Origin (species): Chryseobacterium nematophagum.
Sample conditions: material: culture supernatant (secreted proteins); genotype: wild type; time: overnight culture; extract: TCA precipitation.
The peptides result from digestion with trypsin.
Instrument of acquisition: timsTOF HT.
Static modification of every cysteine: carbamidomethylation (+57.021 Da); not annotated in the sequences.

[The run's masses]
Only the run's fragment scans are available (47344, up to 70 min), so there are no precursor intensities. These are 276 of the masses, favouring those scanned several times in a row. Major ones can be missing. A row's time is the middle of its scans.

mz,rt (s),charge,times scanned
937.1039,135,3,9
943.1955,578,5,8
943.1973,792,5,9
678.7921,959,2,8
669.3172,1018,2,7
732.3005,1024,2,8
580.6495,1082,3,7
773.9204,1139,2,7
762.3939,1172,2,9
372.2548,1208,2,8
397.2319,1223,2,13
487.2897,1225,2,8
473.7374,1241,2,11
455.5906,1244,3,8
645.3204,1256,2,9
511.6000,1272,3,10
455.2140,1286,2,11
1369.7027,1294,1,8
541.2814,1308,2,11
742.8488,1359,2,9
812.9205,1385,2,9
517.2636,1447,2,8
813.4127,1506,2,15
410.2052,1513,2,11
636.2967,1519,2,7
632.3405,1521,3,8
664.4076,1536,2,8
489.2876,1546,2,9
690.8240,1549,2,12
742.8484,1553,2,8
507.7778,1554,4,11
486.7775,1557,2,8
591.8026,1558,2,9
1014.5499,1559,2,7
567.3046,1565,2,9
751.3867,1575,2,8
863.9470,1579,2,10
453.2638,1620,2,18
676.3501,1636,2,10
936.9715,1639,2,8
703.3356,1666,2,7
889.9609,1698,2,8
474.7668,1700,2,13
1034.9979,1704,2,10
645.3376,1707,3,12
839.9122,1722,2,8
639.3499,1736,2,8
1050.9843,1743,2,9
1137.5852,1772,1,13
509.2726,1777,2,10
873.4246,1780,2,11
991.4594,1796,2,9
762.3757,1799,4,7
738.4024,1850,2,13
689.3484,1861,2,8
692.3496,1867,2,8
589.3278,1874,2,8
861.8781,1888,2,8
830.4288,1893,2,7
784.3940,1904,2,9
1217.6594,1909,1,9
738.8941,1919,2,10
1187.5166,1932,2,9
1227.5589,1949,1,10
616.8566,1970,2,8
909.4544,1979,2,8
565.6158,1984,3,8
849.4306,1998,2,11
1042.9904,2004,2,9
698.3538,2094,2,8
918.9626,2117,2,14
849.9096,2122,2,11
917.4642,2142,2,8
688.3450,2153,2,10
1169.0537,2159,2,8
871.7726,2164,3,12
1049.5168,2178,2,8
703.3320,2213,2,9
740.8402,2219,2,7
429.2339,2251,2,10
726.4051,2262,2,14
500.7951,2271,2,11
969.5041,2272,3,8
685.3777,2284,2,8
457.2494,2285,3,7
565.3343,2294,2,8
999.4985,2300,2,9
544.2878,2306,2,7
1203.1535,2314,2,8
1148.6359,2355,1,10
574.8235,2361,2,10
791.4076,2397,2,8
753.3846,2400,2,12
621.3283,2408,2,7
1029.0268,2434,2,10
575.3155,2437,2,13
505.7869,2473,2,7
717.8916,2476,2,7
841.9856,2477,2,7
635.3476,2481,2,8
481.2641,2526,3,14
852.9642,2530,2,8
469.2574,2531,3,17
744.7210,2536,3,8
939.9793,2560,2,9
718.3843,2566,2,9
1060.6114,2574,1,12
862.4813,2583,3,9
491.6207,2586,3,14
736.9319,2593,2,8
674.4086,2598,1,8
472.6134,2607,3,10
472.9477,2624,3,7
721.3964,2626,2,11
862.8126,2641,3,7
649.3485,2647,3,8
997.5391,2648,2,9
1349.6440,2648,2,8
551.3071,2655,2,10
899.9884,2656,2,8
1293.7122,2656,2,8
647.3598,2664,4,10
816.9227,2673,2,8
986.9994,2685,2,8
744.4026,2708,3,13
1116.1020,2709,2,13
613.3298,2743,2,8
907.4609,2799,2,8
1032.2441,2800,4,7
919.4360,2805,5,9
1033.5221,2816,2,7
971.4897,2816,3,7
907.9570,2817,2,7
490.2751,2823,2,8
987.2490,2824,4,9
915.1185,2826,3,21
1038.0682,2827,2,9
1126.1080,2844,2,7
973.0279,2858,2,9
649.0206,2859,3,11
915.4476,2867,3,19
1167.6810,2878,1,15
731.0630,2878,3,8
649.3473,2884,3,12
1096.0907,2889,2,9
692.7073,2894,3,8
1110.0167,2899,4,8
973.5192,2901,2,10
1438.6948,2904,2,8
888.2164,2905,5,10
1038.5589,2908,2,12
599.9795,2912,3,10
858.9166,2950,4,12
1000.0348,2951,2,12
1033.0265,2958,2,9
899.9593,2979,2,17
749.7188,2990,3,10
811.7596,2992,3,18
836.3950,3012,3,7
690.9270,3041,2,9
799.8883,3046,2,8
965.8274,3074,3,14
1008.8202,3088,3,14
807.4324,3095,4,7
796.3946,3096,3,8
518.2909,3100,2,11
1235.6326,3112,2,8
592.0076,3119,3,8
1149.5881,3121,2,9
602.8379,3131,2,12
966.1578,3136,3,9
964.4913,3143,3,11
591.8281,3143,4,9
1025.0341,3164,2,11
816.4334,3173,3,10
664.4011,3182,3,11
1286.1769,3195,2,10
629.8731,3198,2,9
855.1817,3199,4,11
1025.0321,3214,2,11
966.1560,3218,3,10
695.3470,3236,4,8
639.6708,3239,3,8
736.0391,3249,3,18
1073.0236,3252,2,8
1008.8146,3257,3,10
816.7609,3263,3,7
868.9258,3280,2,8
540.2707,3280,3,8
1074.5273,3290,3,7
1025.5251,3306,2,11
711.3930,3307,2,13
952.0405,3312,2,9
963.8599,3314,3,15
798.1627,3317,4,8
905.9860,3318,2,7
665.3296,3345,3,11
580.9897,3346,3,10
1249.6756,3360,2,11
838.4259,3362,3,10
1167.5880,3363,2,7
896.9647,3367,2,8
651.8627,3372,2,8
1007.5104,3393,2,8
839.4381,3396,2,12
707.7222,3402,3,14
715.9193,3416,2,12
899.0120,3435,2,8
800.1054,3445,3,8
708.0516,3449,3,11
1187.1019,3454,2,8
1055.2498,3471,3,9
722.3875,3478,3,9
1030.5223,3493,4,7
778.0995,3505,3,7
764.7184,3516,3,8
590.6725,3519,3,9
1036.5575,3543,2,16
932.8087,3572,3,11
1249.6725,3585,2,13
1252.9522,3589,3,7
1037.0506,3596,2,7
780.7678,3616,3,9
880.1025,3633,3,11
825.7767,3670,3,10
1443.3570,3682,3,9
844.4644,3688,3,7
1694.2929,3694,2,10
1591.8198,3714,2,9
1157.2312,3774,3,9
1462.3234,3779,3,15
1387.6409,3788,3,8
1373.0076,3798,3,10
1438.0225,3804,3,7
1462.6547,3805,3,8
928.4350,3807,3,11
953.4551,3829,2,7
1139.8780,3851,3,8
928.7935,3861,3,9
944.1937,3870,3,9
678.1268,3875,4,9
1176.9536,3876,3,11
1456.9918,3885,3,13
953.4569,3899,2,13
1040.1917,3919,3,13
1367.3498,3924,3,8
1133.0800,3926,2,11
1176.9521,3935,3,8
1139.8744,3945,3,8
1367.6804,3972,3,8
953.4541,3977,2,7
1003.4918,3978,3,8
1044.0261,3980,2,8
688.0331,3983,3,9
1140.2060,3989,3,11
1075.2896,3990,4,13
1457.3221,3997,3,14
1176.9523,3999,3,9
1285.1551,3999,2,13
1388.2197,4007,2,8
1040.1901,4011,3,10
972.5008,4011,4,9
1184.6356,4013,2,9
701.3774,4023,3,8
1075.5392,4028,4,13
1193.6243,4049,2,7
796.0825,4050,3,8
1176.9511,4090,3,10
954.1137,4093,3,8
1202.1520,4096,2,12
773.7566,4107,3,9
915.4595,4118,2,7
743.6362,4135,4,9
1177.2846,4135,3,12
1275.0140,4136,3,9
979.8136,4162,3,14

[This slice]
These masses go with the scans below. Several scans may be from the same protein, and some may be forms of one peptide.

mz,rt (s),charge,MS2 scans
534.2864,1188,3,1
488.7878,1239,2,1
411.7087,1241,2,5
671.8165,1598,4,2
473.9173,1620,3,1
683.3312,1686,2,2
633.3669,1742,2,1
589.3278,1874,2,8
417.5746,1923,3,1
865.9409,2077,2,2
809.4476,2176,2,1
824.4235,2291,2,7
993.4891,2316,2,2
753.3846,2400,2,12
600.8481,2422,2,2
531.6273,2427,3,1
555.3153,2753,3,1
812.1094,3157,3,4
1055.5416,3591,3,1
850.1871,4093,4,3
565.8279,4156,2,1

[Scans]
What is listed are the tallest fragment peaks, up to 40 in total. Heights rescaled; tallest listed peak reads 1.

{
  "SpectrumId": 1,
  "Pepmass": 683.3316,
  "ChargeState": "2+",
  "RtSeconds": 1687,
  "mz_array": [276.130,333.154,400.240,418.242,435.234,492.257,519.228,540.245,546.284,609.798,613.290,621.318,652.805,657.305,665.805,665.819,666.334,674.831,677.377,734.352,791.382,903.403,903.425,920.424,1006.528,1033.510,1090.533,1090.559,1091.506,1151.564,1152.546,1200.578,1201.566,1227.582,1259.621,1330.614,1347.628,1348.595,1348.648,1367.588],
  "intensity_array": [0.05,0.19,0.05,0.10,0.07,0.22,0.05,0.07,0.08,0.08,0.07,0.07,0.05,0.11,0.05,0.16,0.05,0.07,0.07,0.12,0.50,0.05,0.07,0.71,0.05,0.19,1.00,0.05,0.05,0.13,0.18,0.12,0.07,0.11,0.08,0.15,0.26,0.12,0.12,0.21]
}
Ions assigned:
m/z 435.234: y_3 +PYR
m/z 492.257: y_4 +G
m/z 734.352: y_6 +NQ
m/z 791.382: y_7 +G
m/z 920.424: y_8 +E
m/z 1033.510: y_9 +I
m/z 1090.533: y_10 +G
m/z 609.798: y_11++ +Q
m/z 276.130: b_2 +FQ
m/z 333.154: b_3 +G
m/z 903.403: y_8-NH3
m/z 1200.578: y_11-H2O
m/z 1201.566: y_11-NH3
Interpretation: FQGIEGNQGPYR
Match probability: 99%
Source protein: Uncharacterized protein (D1631_16330, A0A3M7TL67)

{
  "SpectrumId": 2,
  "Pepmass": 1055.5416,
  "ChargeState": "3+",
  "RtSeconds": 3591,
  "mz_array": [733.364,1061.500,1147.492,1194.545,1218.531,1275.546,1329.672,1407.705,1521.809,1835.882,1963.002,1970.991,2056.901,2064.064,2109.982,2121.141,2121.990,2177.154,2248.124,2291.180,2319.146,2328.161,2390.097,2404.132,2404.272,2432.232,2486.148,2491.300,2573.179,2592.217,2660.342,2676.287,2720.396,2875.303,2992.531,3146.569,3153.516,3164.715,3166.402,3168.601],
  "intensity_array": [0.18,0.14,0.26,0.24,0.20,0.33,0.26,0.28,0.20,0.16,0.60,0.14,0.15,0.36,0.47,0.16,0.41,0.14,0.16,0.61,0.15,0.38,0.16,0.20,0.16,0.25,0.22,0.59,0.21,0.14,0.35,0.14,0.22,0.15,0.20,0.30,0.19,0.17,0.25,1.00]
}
Ions assigned:
m/z 733.364: y_6
m/z 1963.002: y_18
m/z 2064.064: y_19 +T
m/z 2177.154: y_20 +L
m/z 2291.180: y_21 +N
m/z 2404.272: y_22 +I
m/z 2491.300: y_23 +S
m/z 2992.531: y_28
m/z 2248.124: b_22
m/z 2319.146: b_23 +A
m/z 2432.232: b_24 +L
m/z 2660.342: b_26 +VE
Interpretation: TASGEEVSINLTPNPSHLETVAALVEGICR
Match probability: 90%
Source protein: oxoglutarate dehydrogenase (succinyl-transferring) (D1632_12025, A0A3M7L816)

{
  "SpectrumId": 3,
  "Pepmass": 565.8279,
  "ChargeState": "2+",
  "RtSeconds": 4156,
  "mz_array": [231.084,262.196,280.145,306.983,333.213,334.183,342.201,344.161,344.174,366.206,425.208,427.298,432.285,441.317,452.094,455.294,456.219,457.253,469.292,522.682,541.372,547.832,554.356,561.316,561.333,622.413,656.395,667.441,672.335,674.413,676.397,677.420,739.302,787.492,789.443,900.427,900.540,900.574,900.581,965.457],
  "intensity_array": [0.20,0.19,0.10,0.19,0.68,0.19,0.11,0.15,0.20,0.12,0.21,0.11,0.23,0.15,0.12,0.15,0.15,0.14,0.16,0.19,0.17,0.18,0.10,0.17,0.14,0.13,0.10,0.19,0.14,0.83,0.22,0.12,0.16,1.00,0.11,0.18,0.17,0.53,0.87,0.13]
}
Ions assigned: none made
Interpretation: not identified

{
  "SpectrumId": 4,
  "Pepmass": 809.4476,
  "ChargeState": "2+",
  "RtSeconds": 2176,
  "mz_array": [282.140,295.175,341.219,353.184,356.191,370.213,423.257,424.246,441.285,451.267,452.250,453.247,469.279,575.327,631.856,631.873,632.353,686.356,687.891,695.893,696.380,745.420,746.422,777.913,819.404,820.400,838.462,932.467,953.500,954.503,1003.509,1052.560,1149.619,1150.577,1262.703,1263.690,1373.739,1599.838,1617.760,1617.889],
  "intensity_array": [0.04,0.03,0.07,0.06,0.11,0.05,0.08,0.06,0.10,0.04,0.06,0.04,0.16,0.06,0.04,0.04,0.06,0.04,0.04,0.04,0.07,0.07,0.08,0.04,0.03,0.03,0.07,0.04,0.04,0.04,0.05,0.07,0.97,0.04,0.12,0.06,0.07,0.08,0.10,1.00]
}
Ions assigned:
m/z 838.462: y_7
m/z 953.500: y_8 +D
m/z 1052.560: y_9 +V
m/z 1149.619: y_10 +P
m/z 1262.703: y_11 +L
m/z 631.856: y_11++
m/z 695.893: y_12++ +Q
m/z 745.420: y_13++ +V
m/z 356.191: b_4
m/z 469.279: b_5 +L
m/z 1373.739: y_12-NH3
m/z 451.267: b_5-H2O
m/z 452.250: b_5-NH3
m/z 441.285: a_5
m/z 1617.889: prec
m/z 341.219: internal VQL
m/z 954.503: y_8 isotope
Interpretation: GAVQLPVDTKYDLAK
Match probability: 99%
Source protein: oxoglutarate dehydrogenase (succinyl-transferring) (D1632_12025, A0A3M7L816)

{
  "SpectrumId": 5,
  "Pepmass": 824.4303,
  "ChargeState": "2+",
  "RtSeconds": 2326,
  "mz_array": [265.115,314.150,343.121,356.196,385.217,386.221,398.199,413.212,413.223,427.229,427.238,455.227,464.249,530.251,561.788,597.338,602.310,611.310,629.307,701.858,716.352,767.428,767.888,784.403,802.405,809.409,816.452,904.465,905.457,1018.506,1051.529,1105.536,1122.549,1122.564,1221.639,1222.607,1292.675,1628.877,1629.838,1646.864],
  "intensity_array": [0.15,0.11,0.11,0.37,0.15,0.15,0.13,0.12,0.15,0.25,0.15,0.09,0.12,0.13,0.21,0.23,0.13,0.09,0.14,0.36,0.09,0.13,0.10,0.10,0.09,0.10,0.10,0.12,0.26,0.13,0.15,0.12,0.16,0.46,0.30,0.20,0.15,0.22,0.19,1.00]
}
Ions assigned:
m/z 385.217: y_3 +HTK
m/z 904.465: y_7
m/z 1051.529: y_8 +F
m/z 1122.564: y_9 +A
m/z 561.788: y_9++
m/z 1221.639: y_10 +V
m/z 611.310: y_10++
m/z 1292.675: y_11 +A
m/z 767.888: y_13++ +NQ
m/z 356.196: b_3 +LNQ
m/z 427.229: b_4 +A
m/z 597.338: b_6 +VA
m/z 1105.536: y_9-NH3
m/z 602.310: y_10-H2O++
m/z 701.858: y_12-H2O++
m/z 314.150: internal NQA
Interpretation: LNQAVAFENYLHTK
Match probability: 99%
Source protein: oxoglutarate dehydrogenase (succinyl-transferring) (D1632_12025, A0A3M7L816)

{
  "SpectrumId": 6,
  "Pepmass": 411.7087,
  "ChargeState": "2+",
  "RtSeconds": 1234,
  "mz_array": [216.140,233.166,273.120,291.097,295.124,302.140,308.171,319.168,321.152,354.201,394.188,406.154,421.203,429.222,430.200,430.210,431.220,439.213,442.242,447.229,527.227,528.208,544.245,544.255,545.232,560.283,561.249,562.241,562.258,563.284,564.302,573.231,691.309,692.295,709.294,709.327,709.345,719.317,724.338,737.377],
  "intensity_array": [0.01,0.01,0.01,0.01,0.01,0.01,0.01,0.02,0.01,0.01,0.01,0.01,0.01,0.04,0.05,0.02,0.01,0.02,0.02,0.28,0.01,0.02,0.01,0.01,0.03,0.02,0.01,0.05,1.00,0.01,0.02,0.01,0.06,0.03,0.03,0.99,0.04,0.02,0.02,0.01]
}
Ions assigned:
m/z 319.168: y_3 +SGR
m/z 447.229: y_4 +Q
m/z 562.258: y_5 +D
m/z 709.327: y_6 +F
m/z 429.222: y_4-H2O
m/z 430.200: y_4-NH3
m/z 544.245: y_5-H2O
m/z 545.232: y_5-NH3
m/z 273.120: y_5-NH3++
m/z 691.309: y_6-H2O
m/z 692.295: y_6-NH3
m/z 233.166: a_2
Interpretation: IFDQSGR
Match probability: 99%
Source protein: T9SS C-terminal target domain-containing protein (D1632_13610, A0A3M7L9H3)

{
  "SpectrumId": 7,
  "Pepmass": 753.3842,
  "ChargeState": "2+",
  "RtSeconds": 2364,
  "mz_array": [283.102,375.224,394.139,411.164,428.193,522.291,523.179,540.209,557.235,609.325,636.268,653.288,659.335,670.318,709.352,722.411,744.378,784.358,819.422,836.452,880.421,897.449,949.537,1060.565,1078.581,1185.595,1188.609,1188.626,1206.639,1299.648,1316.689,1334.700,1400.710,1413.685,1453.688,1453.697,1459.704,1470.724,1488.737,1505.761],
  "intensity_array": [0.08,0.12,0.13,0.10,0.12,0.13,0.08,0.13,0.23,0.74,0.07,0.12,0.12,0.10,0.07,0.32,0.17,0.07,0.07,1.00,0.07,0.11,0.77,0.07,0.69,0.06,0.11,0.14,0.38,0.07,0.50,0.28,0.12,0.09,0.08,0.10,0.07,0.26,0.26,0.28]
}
Ions assigned:
m/z 375.224: y_3 +VEK
m/z 522.291: y_4 +F
m/z 609.325: y_5 +S
m/z 722.411: y_6 +L
m/z 836.452: y_7 +N
m/z 949.537: y_8 +I
m/z 1078.581: y_9 +E
m/z 1206.639: y_10 +Q
m/z 1334.700: y_11 +Q
m/z 428.193: b_4
m/z 557.235: b_5 +E
m/z 670.318: b_6 +I
m/z 784.358: b_7 +N
m/z 897.449: b_8 +L
m/z 819.422: y_7-NH3
m/z 1060.565: y_9-H2O
m/z 1188.626: y_10-H2O
m/z 1316.689: y_11-H2O
m/z 659.335: y_11-NH3++
m/z 283.102: b_3-NH3
m/z 411.164: b_4-NH3
m/z 540.209: b_5-NH3
m/z 653.288: b_6-NH3
m/z 880.421: b_8-NH3
m/z 744.378: prec-H2O++
m/z 1505.761: prec
Interpretation: GNQQEINLSFVEK
Match probability: 99%
Source protein: T9SS C-terminal target domain-containing protein (D1632_13610, A0A3M7L9H3)

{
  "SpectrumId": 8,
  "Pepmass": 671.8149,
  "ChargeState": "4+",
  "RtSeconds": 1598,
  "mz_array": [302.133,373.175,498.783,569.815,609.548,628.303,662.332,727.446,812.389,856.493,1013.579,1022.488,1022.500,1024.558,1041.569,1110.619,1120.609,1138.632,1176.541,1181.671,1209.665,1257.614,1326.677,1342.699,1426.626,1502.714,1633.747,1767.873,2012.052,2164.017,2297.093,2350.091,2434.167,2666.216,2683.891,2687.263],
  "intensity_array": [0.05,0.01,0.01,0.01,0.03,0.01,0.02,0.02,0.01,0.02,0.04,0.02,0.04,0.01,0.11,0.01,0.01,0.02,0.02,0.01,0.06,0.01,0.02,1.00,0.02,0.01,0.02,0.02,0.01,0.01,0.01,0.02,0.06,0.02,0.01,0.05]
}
Ions assigned:
m/z 1022.500: y_9
m/z 1502.714: y_13
m/z 1767.873: y_15 +HK
m/z 2297.093: y_20
m/z 2434.167: y_21 +H
m/z 1426.626: b_12
m/z 2164.017: b_18
m/z 2350.091: b_20 +EG
m/z 373.175: y_7-NH3++
Interpretation: SYHETGEIHKEDVHPYQIEGMGK
Match probability: 90%
Source protein: Cysteine synthase family protein (D1632_11580, A0A3M7L8C9)

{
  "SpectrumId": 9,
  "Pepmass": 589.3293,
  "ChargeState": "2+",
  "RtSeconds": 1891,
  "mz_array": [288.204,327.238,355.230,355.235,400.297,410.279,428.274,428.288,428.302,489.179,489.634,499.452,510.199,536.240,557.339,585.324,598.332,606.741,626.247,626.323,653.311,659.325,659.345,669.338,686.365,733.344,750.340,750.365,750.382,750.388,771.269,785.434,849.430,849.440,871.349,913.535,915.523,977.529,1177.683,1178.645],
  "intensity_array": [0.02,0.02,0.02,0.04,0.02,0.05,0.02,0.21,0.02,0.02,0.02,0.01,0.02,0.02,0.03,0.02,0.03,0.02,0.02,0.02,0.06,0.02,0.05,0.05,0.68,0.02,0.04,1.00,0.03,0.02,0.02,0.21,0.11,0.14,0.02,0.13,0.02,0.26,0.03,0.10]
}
Ions assigned:
m/z 849.430: y_7
m/z 977.529: y_8 +K
Interpretation: ISKISEEFPK
Match probability: 60%
Source protein: Pyrroline-5-carboxylate reductase (proC, A0A3M7LAS5), if the peptide is right

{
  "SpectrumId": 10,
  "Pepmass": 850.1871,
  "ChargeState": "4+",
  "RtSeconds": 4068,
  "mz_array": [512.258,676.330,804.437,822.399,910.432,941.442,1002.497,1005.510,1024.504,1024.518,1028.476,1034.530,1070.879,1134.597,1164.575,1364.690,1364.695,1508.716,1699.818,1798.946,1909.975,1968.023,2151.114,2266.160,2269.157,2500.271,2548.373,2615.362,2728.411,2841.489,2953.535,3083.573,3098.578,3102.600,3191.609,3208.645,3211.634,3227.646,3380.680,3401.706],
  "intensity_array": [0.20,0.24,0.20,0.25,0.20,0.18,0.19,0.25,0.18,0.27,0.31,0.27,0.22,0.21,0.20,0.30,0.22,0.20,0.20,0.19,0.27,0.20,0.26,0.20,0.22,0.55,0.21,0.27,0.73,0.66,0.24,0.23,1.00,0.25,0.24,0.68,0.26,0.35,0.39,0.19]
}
Against scan 7, this peptide measures about 1891.97 Da heavier. Shifted by that mass: scan 7's y_7 to 2728.411 (y_24 here), y_8 to 2841.489 (y_25 here), y_10 to 3098.578 (y_27 here).
Ions assigned:
m/z 1164.575: y_10
m/z 1364.690: y_12 +SI
m/z 2728.411: y_24
m/z 1364.695: y_24++
m/z 2841.489: y_25 +I
m/z 3098.578: y_27 +QE
m/z 3208.645: y_28-H2O
Interpretation: GNQQEINLSFVEKGNYVISIETENETVSKK
Match probability: 60%
Source protein: T9SS C-terminal target domain-containing protein (D1632_13610, A0A3M7L9H3), if the peptide is right

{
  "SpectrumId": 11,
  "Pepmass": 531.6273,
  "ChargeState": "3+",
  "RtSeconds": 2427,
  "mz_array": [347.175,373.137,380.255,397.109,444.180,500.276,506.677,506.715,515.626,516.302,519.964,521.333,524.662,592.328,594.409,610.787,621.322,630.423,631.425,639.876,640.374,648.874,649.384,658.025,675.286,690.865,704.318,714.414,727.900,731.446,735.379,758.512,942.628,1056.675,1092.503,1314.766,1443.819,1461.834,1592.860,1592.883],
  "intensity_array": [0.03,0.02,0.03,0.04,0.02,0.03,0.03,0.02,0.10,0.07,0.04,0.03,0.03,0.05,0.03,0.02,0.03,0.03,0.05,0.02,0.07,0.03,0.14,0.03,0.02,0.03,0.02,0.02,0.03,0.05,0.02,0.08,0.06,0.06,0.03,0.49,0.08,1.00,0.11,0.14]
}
Ions assigned:
m/z 630.423: y_5
m/z 758.512: y_6 +K
m/z 942.628: y_8 +AL
m/z 1056.675: y_9 +N
m/z 1314.766: y_11 +EE
m/z 1461.834: y_12 +F
m/z 1092.503: b_9
m/z 648.874: y_11-H2O++
m/z 1443.819: y_12-H2O
m/z 373.137: internal EEN
Interpretation: MFEENALKEILKK
Match probability: 99%
Source protein: Pyrroline-5-carboxylate reductase (proC, A0A3M7LAS5)

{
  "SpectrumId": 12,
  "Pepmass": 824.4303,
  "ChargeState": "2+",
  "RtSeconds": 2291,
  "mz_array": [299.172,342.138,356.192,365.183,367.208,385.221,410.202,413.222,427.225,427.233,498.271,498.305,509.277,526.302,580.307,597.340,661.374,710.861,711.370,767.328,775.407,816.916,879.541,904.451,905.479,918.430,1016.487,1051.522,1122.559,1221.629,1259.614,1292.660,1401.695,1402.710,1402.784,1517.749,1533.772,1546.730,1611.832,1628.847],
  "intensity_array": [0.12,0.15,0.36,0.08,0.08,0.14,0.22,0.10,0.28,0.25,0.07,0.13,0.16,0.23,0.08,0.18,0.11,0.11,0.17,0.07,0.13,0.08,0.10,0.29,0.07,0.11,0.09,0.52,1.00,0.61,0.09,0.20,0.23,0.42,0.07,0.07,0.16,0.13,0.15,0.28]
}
The same precursor as scan 5. Shared peaks include scan 5's b_4, b_6, y_3, y_7, y_8, y_9, y_10 and y_11.
Ions assigned:
m/z 385.221: y_3 +HTK
m/z 498.305: y_4 +L
m/z 661.374: y_5 +Y
m/z 775.407: y_6 +N
m/z 904.451: y_7 +E
m/z 1051.522: y_8 +F
m/z 1122.559: y_9 +A
m/z 1221.629: y_10 +V
m/z 1292.660: y_11 +A
m/z 710.861: y_12++ +Q
m/z 356.192: b_3 +LNQ
m/z 427.233: b_4 +A
m/z 526.302: b_5 +V
m/z 597.340: b_6 +A
m/z 367.208: y_3-H2O
m/z 1402.710: y_12-H2O
m/z 1517.749: y_13-NH3
m/z 410.202: b_4-NH3
m/z 509.277: b_5-NH3
m/z 580.307: b_6-NH3
m/z 299.172: internal QAV
m/z 711.370: y_12++ isotope
Interpretation: LNQAVAFENYLHTK
Match probability: 99%
Source protein: oxoglutarate dehydrogenase (succinyl-transferring) (D1632_12025, A0A3M7L816)

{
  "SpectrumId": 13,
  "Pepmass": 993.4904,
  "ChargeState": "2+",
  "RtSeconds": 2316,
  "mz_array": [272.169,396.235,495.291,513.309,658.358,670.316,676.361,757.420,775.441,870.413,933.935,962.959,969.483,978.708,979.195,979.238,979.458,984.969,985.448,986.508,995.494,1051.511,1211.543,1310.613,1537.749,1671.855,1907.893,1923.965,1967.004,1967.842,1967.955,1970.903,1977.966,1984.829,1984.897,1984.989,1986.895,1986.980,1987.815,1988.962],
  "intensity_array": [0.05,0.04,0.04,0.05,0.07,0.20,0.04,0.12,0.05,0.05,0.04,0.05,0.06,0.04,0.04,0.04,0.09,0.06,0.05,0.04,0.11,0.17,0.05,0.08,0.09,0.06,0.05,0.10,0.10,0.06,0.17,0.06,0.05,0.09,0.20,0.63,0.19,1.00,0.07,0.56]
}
Ions assigned:
m/z 272.169: y_2 +PR
m/z 670.316: y_6
m/z 1051.511: y_10
m/z 1211.543: y_11 +C
m/z 1310.613: y_12 +V
m/z 513.309: b_6
m/z 676.361: b_7 +Y
m/z 775.441: b_8 +V
m/z 495.291: b_6-H2O
m/z 658.358: b_7-H2O
m/z 757.420: b_8-H2O
m/z 984.969: prec-NH3++
Interpretation: ALGATVYVCPANVPADDPR
Match probability: 90%
Source protein: Cysteine synthase family protein (D1632_11580, A0A3M7L8C9)

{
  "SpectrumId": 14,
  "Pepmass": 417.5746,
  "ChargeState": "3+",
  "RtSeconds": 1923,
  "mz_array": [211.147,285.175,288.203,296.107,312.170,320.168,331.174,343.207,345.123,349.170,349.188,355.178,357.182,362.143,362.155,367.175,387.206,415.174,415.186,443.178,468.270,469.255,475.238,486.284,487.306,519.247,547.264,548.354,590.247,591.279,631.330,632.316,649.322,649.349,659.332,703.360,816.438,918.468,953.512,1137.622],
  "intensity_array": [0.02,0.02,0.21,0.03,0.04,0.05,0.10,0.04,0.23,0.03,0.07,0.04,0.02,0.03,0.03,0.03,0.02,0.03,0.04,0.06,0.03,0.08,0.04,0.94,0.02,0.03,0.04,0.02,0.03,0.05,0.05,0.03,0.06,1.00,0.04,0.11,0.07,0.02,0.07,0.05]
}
Ions assigned:
m/z 703.360: y_6
m/z 816.438: y_7 +I
m/z 1137.622: y_10 +ALH
m/z 548.354: b_5
Interpretation: IALHIIENAEK
Match probability: 90%
Source protein: Cysteine synthase family protein (D1632_11580, A0A3M7L8C9)

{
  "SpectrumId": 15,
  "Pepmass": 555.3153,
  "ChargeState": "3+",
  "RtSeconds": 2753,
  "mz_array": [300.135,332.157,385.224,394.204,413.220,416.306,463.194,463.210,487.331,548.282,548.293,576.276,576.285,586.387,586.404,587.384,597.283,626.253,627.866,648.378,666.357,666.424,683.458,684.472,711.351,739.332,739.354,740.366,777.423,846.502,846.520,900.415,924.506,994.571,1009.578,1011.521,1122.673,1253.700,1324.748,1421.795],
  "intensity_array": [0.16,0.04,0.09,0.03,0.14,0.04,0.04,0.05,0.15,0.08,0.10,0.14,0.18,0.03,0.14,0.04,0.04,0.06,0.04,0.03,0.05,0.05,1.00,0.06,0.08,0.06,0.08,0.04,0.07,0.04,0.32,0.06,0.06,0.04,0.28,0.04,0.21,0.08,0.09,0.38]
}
Ions assigned:
m/z 487.331: y_4
m/z 586.404: y_5 +V
m/z 683.458: y_6 +P
m/z 846.520: y_7 +Y
m/z 1009.578: y_8 +Y
m/z 1122.673: y_9 +I
m/z 1253.700: y_10 +M
m/z 1324.748: y_11 +A
m/z 1421.795: y_12 +P
m/z 666.424: y_6-NH3
m/z 413.220: internal IPAM
m/z 576.285: internal PAMIY
m/z 739.354: internal PAMIYY
Interpretation: EIPAMIYYPVALRK
Match probability: 99%
Source protein: DegT/DnrJ/EryC1/StrS family aminotransferase (D1632_09295, A0A3M7LB74)

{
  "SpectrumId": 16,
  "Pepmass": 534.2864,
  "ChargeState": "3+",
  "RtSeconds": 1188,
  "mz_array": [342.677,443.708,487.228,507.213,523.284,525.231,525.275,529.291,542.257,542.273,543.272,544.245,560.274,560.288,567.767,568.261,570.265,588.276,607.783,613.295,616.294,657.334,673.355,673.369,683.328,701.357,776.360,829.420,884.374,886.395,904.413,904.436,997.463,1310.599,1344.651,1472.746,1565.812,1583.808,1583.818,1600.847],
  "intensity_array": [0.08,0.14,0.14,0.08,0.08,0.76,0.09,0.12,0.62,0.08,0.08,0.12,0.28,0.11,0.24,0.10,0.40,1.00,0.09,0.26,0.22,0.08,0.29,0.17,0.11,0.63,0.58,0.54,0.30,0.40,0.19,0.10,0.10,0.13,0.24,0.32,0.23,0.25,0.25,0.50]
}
Ions assigned:
m/z 884.374: y_7
m/z 997.463: y_8 +L
m/z 567.767: y_9++ +H
m/z 616.294: y_10++ +P
m/z 1344.651: y_11 +L
m/z 1472.746: y_12 +K
m/z 607.783: y_10-NH3++
m/z 1600.847: prec
Interpretation: KKLPHLDSYNETR
Match probability: 90%
Source protein: DegT/DnrJ/EryC1/StrS family aminotransferase (D1632_09295, A0A3M7LB74)

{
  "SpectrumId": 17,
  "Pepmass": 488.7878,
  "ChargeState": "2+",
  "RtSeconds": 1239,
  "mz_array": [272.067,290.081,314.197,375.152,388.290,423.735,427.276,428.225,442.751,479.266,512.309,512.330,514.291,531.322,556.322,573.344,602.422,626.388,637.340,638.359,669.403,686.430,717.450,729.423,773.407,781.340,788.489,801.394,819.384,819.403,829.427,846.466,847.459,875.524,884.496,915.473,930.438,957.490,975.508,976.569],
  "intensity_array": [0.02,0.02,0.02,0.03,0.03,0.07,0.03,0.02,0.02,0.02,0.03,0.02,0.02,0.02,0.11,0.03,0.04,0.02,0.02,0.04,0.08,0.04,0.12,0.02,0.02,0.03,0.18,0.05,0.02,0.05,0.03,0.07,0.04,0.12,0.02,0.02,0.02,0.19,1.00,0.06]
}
Ions assigned:
m/z 388.290: y_3 +LKK
m/z 602.422: y_5 +TI
m/z 717.450: y_6 +D
m/z 788.489: y_7 +A
m/z 875.524: y_8 +S
m/z 375.152: b_4
m/z 976.569: prec
Interpretation: TSADTILKK
Match probability: 99%
Source protein: TonB-dependent receptor (D1632_03045, A0A3M7LE06)

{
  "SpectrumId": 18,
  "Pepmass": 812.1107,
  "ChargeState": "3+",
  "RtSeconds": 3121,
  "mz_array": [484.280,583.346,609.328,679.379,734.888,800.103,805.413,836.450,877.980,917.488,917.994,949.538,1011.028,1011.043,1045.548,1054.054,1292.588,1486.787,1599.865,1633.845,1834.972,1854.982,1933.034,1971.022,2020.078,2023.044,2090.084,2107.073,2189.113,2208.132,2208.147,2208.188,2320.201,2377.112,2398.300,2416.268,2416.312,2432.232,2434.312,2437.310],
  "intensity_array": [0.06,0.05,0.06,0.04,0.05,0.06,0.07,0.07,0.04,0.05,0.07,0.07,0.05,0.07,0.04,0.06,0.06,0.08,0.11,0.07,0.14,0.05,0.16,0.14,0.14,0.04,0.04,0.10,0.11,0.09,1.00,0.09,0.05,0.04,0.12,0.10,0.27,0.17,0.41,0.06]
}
Against scan 7, the neutral mass is about 928.56 Da heavier. Shared peaks include scan 7's y_5, y_7 and y_8.
Ions assigned:
m/z 609.328: y_5
m/z 836.450: y_7 +NL
m/z 949.538: y_8 +I
m/z 1633.845: y_14
m/z 917.488: y_16++ +SL
m/z 1933.034: y_17 +V
m/z 2020.078: y_18 +S
m/z 2107.073: y_19 +S
m/z 1054.054: y_19++
m/z 2208.147: y_20 +T
m/z 2090.084: y_19-NH3
m/z 1045.548: y_19-NH3++
m/z 484.280: b_5-H2O
m/z 583.346: b_6-H2O
m/z 734.888: b_14-NH3++
m/z 2434.312: prec
m/z 917.994: y_16++ isotope
Interpretation: LITSSVSLKGNQQEINLSFVEK
Match probability: 90%
Source protein: T9SS C-terminal target domain-containing protein (D1632_13610, A0A3M7L9H3)

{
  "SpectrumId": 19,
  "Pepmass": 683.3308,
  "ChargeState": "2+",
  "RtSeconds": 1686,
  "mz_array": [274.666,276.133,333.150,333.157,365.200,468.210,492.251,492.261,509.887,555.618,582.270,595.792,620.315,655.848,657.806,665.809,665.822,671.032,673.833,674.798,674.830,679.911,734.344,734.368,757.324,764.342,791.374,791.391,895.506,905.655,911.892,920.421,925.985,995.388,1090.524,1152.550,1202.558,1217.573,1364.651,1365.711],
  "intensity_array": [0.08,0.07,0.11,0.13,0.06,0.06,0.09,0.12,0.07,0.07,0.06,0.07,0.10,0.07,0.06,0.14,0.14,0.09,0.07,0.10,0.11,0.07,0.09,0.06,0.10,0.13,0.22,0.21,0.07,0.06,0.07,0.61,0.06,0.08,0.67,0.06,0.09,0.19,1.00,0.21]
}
Same precursor as scan 1 and at about the same time. The peaks in common include that scan's b_2, b_3, y_4, y_6, y_7, y_8 and y_10.
Ions assigned:
m/z 492.261: y_4
m/z 620.315: y_5 +Q
m/z 734.368: y_6 +N
m/z 791.374: y_7 +G
m/z 920.421: y_8 +E
m/z 1090.524: y_10 +GI
m/z 276.133: b_2 +FQ
m/z 333.157: b_3 +G
m/z 674.830: prec-NH3++
Interpretation: FQGIEGNQGPYR
Match probability: 99%
Source protein: Uncharacterized protein (D1631_16330, A0A3M7TL67)

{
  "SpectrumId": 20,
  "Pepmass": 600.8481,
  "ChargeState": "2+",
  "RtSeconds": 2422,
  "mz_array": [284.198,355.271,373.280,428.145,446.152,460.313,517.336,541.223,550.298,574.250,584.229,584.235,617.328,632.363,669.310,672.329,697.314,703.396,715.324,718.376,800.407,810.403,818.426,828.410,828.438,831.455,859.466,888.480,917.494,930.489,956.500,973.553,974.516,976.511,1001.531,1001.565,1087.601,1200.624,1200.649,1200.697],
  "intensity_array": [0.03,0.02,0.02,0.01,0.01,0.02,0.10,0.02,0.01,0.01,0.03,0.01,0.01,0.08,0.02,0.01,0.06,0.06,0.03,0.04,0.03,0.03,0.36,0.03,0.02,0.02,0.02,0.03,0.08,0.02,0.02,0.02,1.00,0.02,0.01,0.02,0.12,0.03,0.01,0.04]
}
Ions assigned:
m/z 373.280: y_3 +ILK
m/z 460.313: y_4 +S
m/z 517.336: y_5 +G
m/z 632.363: y_6 +D
m/z 703.396: y_7 +A
m/z 818.426: y_8 +D
m/z 917.494: y_9 +V
m/z 974.516: y_10 +G
m/z 1087.601: y_11 +I
m/z 284.198: b_3 +IIG
m/z 828.410: b_9
m/z 355.271: y_3-H2O
m/z 956.500: y_10-H2O
m/z 810.403: b_9-H2O
Interpretation: IIGVDADGSILK
Match probability: 99%
Source protein: Cysteine synthase family protein (D1632_11580, A0A3M7L8C9)
Probably co-isolated: AELGITDDLVR (2+, m/z 601.33): y_5 617.328, y_6 718.376, y_7 831.455, y_8 888.480, y_9 1001.565

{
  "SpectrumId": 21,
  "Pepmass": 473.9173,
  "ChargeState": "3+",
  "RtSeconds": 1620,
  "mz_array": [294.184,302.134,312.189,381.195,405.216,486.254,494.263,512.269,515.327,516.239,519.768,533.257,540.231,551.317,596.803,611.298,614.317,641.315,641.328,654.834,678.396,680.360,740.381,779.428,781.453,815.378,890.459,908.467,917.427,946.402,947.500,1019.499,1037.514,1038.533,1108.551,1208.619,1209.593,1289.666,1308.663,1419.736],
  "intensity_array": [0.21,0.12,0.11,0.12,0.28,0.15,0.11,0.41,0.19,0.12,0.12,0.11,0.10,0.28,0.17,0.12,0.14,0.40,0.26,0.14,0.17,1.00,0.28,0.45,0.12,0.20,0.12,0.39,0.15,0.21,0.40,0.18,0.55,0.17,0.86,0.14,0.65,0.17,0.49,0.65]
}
Ions assigned:
m/z 551.317: y_5
m/z 680.360: y_6 +Q[Deamidated]
m/z 740.381: b_7
m/z 1419.736: prec
Interpretation: TIHIGSMQ[Deamidated]VKASF
Match probability: 40%
Could also be: NIFFTGVPSYFK (10%)
Another sequence also explains some of the peaks.
Source protein: Uncharacterized protein (D1631_16330, A0A3M7TL67), if the peptide is right

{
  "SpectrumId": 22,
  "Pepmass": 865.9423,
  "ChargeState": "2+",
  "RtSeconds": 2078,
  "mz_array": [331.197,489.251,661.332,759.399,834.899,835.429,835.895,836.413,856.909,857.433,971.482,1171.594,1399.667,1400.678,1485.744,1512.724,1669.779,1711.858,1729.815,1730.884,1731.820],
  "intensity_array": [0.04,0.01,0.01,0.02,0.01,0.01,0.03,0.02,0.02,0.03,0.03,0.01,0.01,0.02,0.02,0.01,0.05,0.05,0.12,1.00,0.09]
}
Ions assigned:
m/z 331.197: y_3 +PSK
m/z 971.482: y_9
m/z 1171.594: y_11 +TV
m/z 489.251: b_5
m/z 661.332: b_7 +AT
m/z 1400.678: b_14
m/z 857.433: prec-NH3++
m/z 1730.884: prec
Interpretation: KAGTMATVGTTSFFPSK
Match probability: 90%
Source protein: DegT/DnrJ/EryC1/StrS family aminotransferase (D1632_09295, A0A3M7LB74)

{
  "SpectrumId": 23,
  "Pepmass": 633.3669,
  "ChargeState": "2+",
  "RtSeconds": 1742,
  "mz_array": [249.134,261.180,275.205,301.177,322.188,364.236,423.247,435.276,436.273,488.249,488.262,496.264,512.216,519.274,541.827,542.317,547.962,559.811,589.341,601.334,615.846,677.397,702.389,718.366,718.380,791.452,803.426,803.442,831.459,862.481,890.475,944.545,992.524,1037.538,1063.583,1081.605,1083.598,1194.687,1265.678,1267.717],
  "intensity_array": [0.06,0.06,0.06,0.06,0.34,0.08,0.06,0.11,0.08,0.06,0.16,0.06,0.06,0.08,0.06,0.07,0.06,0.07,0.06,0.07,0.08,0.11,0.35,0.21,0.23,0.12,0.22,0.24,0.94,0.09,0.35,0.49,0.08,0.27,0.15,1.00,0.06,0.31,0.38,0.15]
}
Ions assigned:
m/z 275.205: y_2 +KK
m/z 589.341: y_5 +NAE
m/z 718.380: y_6 +E
m/z 831.459: y_7 +I
m/z 944.545: y_8 +I
m/z 1081.605: y_9 +H
m/z 1194.687: y_10 +L
m/z 322.188: b_3 +ALH
m/z 435.276: b_4 +I
m/z 677.397: b_6 +IE
m/z 791.452: b_7 +N
m/z 862.481: b_8 +A
m/z 496.264: b_9++ +E
m/z 1063.583: y_9-H2O
m/z 364.236: internal LHI
Interpretation: ALHIIENAEKK
Match probability: 99%
Source protein: Cysteine synthase family protein (D1632_11580, A0A3M7L8C9)

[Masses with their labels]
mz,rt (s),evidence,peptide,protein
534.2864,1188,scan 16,KKLPHLDSYNETR,DegT/DnrJ/EryC1/StrS family aminotransferase (A0A3M7LB74)
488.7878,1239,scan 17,TSADTILKK,TonB-dependent receptor (A0A3M7LE06)
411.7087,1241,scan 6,IFDQSGR,T9SS C-terminal target domain-containing protein (A0A3M7L9H3)
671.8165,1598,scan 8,SYHETGEIHKEDVHPYQIEGMGK,Cysteine synthase family protein (A0A3M7L8C9)
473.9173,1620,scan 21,TIHIGSMQ[Deamidated]VKASF (only a guess),"Uncharacterized protein (A0A3M7TL67), if the peptide is right"
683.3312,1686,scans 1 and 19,FQGIEGNQGPYR,Uncharacterized protein (A0A3M7TL67)
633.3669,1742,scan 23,ALHIIENAEKK,Cysteine synthase family protein (A0A3M7L8C9)
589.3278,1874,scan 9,ISKISEEFPK (uncertain),"proC, if the peptide is right"
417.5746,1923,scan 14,IALHIIENAEK,Cysteine synthase family protein (A0A3M7L8C9)
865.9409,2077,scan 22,KAGTMATVGTTSFFPSK,DegT/DnrJ/EryC1/StrS family aminotransferase (A0A3M7LB74)
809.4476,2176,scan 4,GAVQLPVDTKYDLAK,oxoglutarate dehydrogenase (succinyl-transferring) (A0A3M7L816)
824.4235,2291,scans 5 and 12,LNQAVAFENYLHTK,oxoglutarate dehydrogenase (succinyl-transferring) (A0A3M7L816)
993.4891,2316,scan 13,ALGATVYVCPANVPADDPR,Cysteine synthase family protein (A0A3M7L8C9)
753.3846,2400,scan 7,GNQQEINLSFVEK,T9SS C-terminal target domain-containing protein (A0A3M7L9H3)
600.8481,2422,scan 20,IIGVDADGSILK,Cysteine synthase family protein (A0A3M7L8C9)
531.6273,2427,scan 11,MFEENALKEILKK,proC
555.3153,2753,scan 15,EIPAMIYYPVALRK,DegT/DnrJ/EryC1/StrS family aminotransferase (A0A3M7LB74)
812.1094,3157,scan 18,LITSSVSLKGNQQEINLSFVEK,T9SS C-terminal target domain-containing protein (A0A3M7L9H3)
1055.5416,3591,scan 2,TASGEEVSINLTPNPSHLETVAALVEGICR,oxoglutarate dehydrogenase (succinyl-transferring) (A0A3M7L816)
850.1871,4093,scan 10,GNQQEINLSFVEKGNYVISIETENETVSKK (uncertain),"T9SS C-terminal target domain-containing protein (A0A3M7L9H3), if the peptide is right"
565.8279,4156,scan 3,unknown,-

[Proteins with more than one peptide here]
- Scans 2, 4, 5 and 12: 3 peptides of oxoglutarate dehydrogenase (succinyl-transferring) (D1632_12025, A0A3M7L816). These scans cover residues 204-217, 305-334 and 543-557 of its 938 residues.
- Scans 6, 7 and 18: 3 peptides of T9SS C-terminal target domain-containing protein (D1632_13610, A0A3M7L9H3). These scans cover residues 230-258 of its 278 residues. Scan 10 may belong here too.
- Scans 8, 13, 14, 20 and 23: 5 peptides of Cysteine synthase family protein (D1632_11580, A0A3M7L8C9). These scans cover residues 48-59, 109-127 and 203-237 of its 345 residues.
- Scans 15, 16 and 22: 3 peptides of DegT/DnrJ/EryC1/StrS family aminotransferase (D1632_09295, A0A3M7LB74). These scans cover residues 176-192, 247-259 and 312-325 of its 375 residues.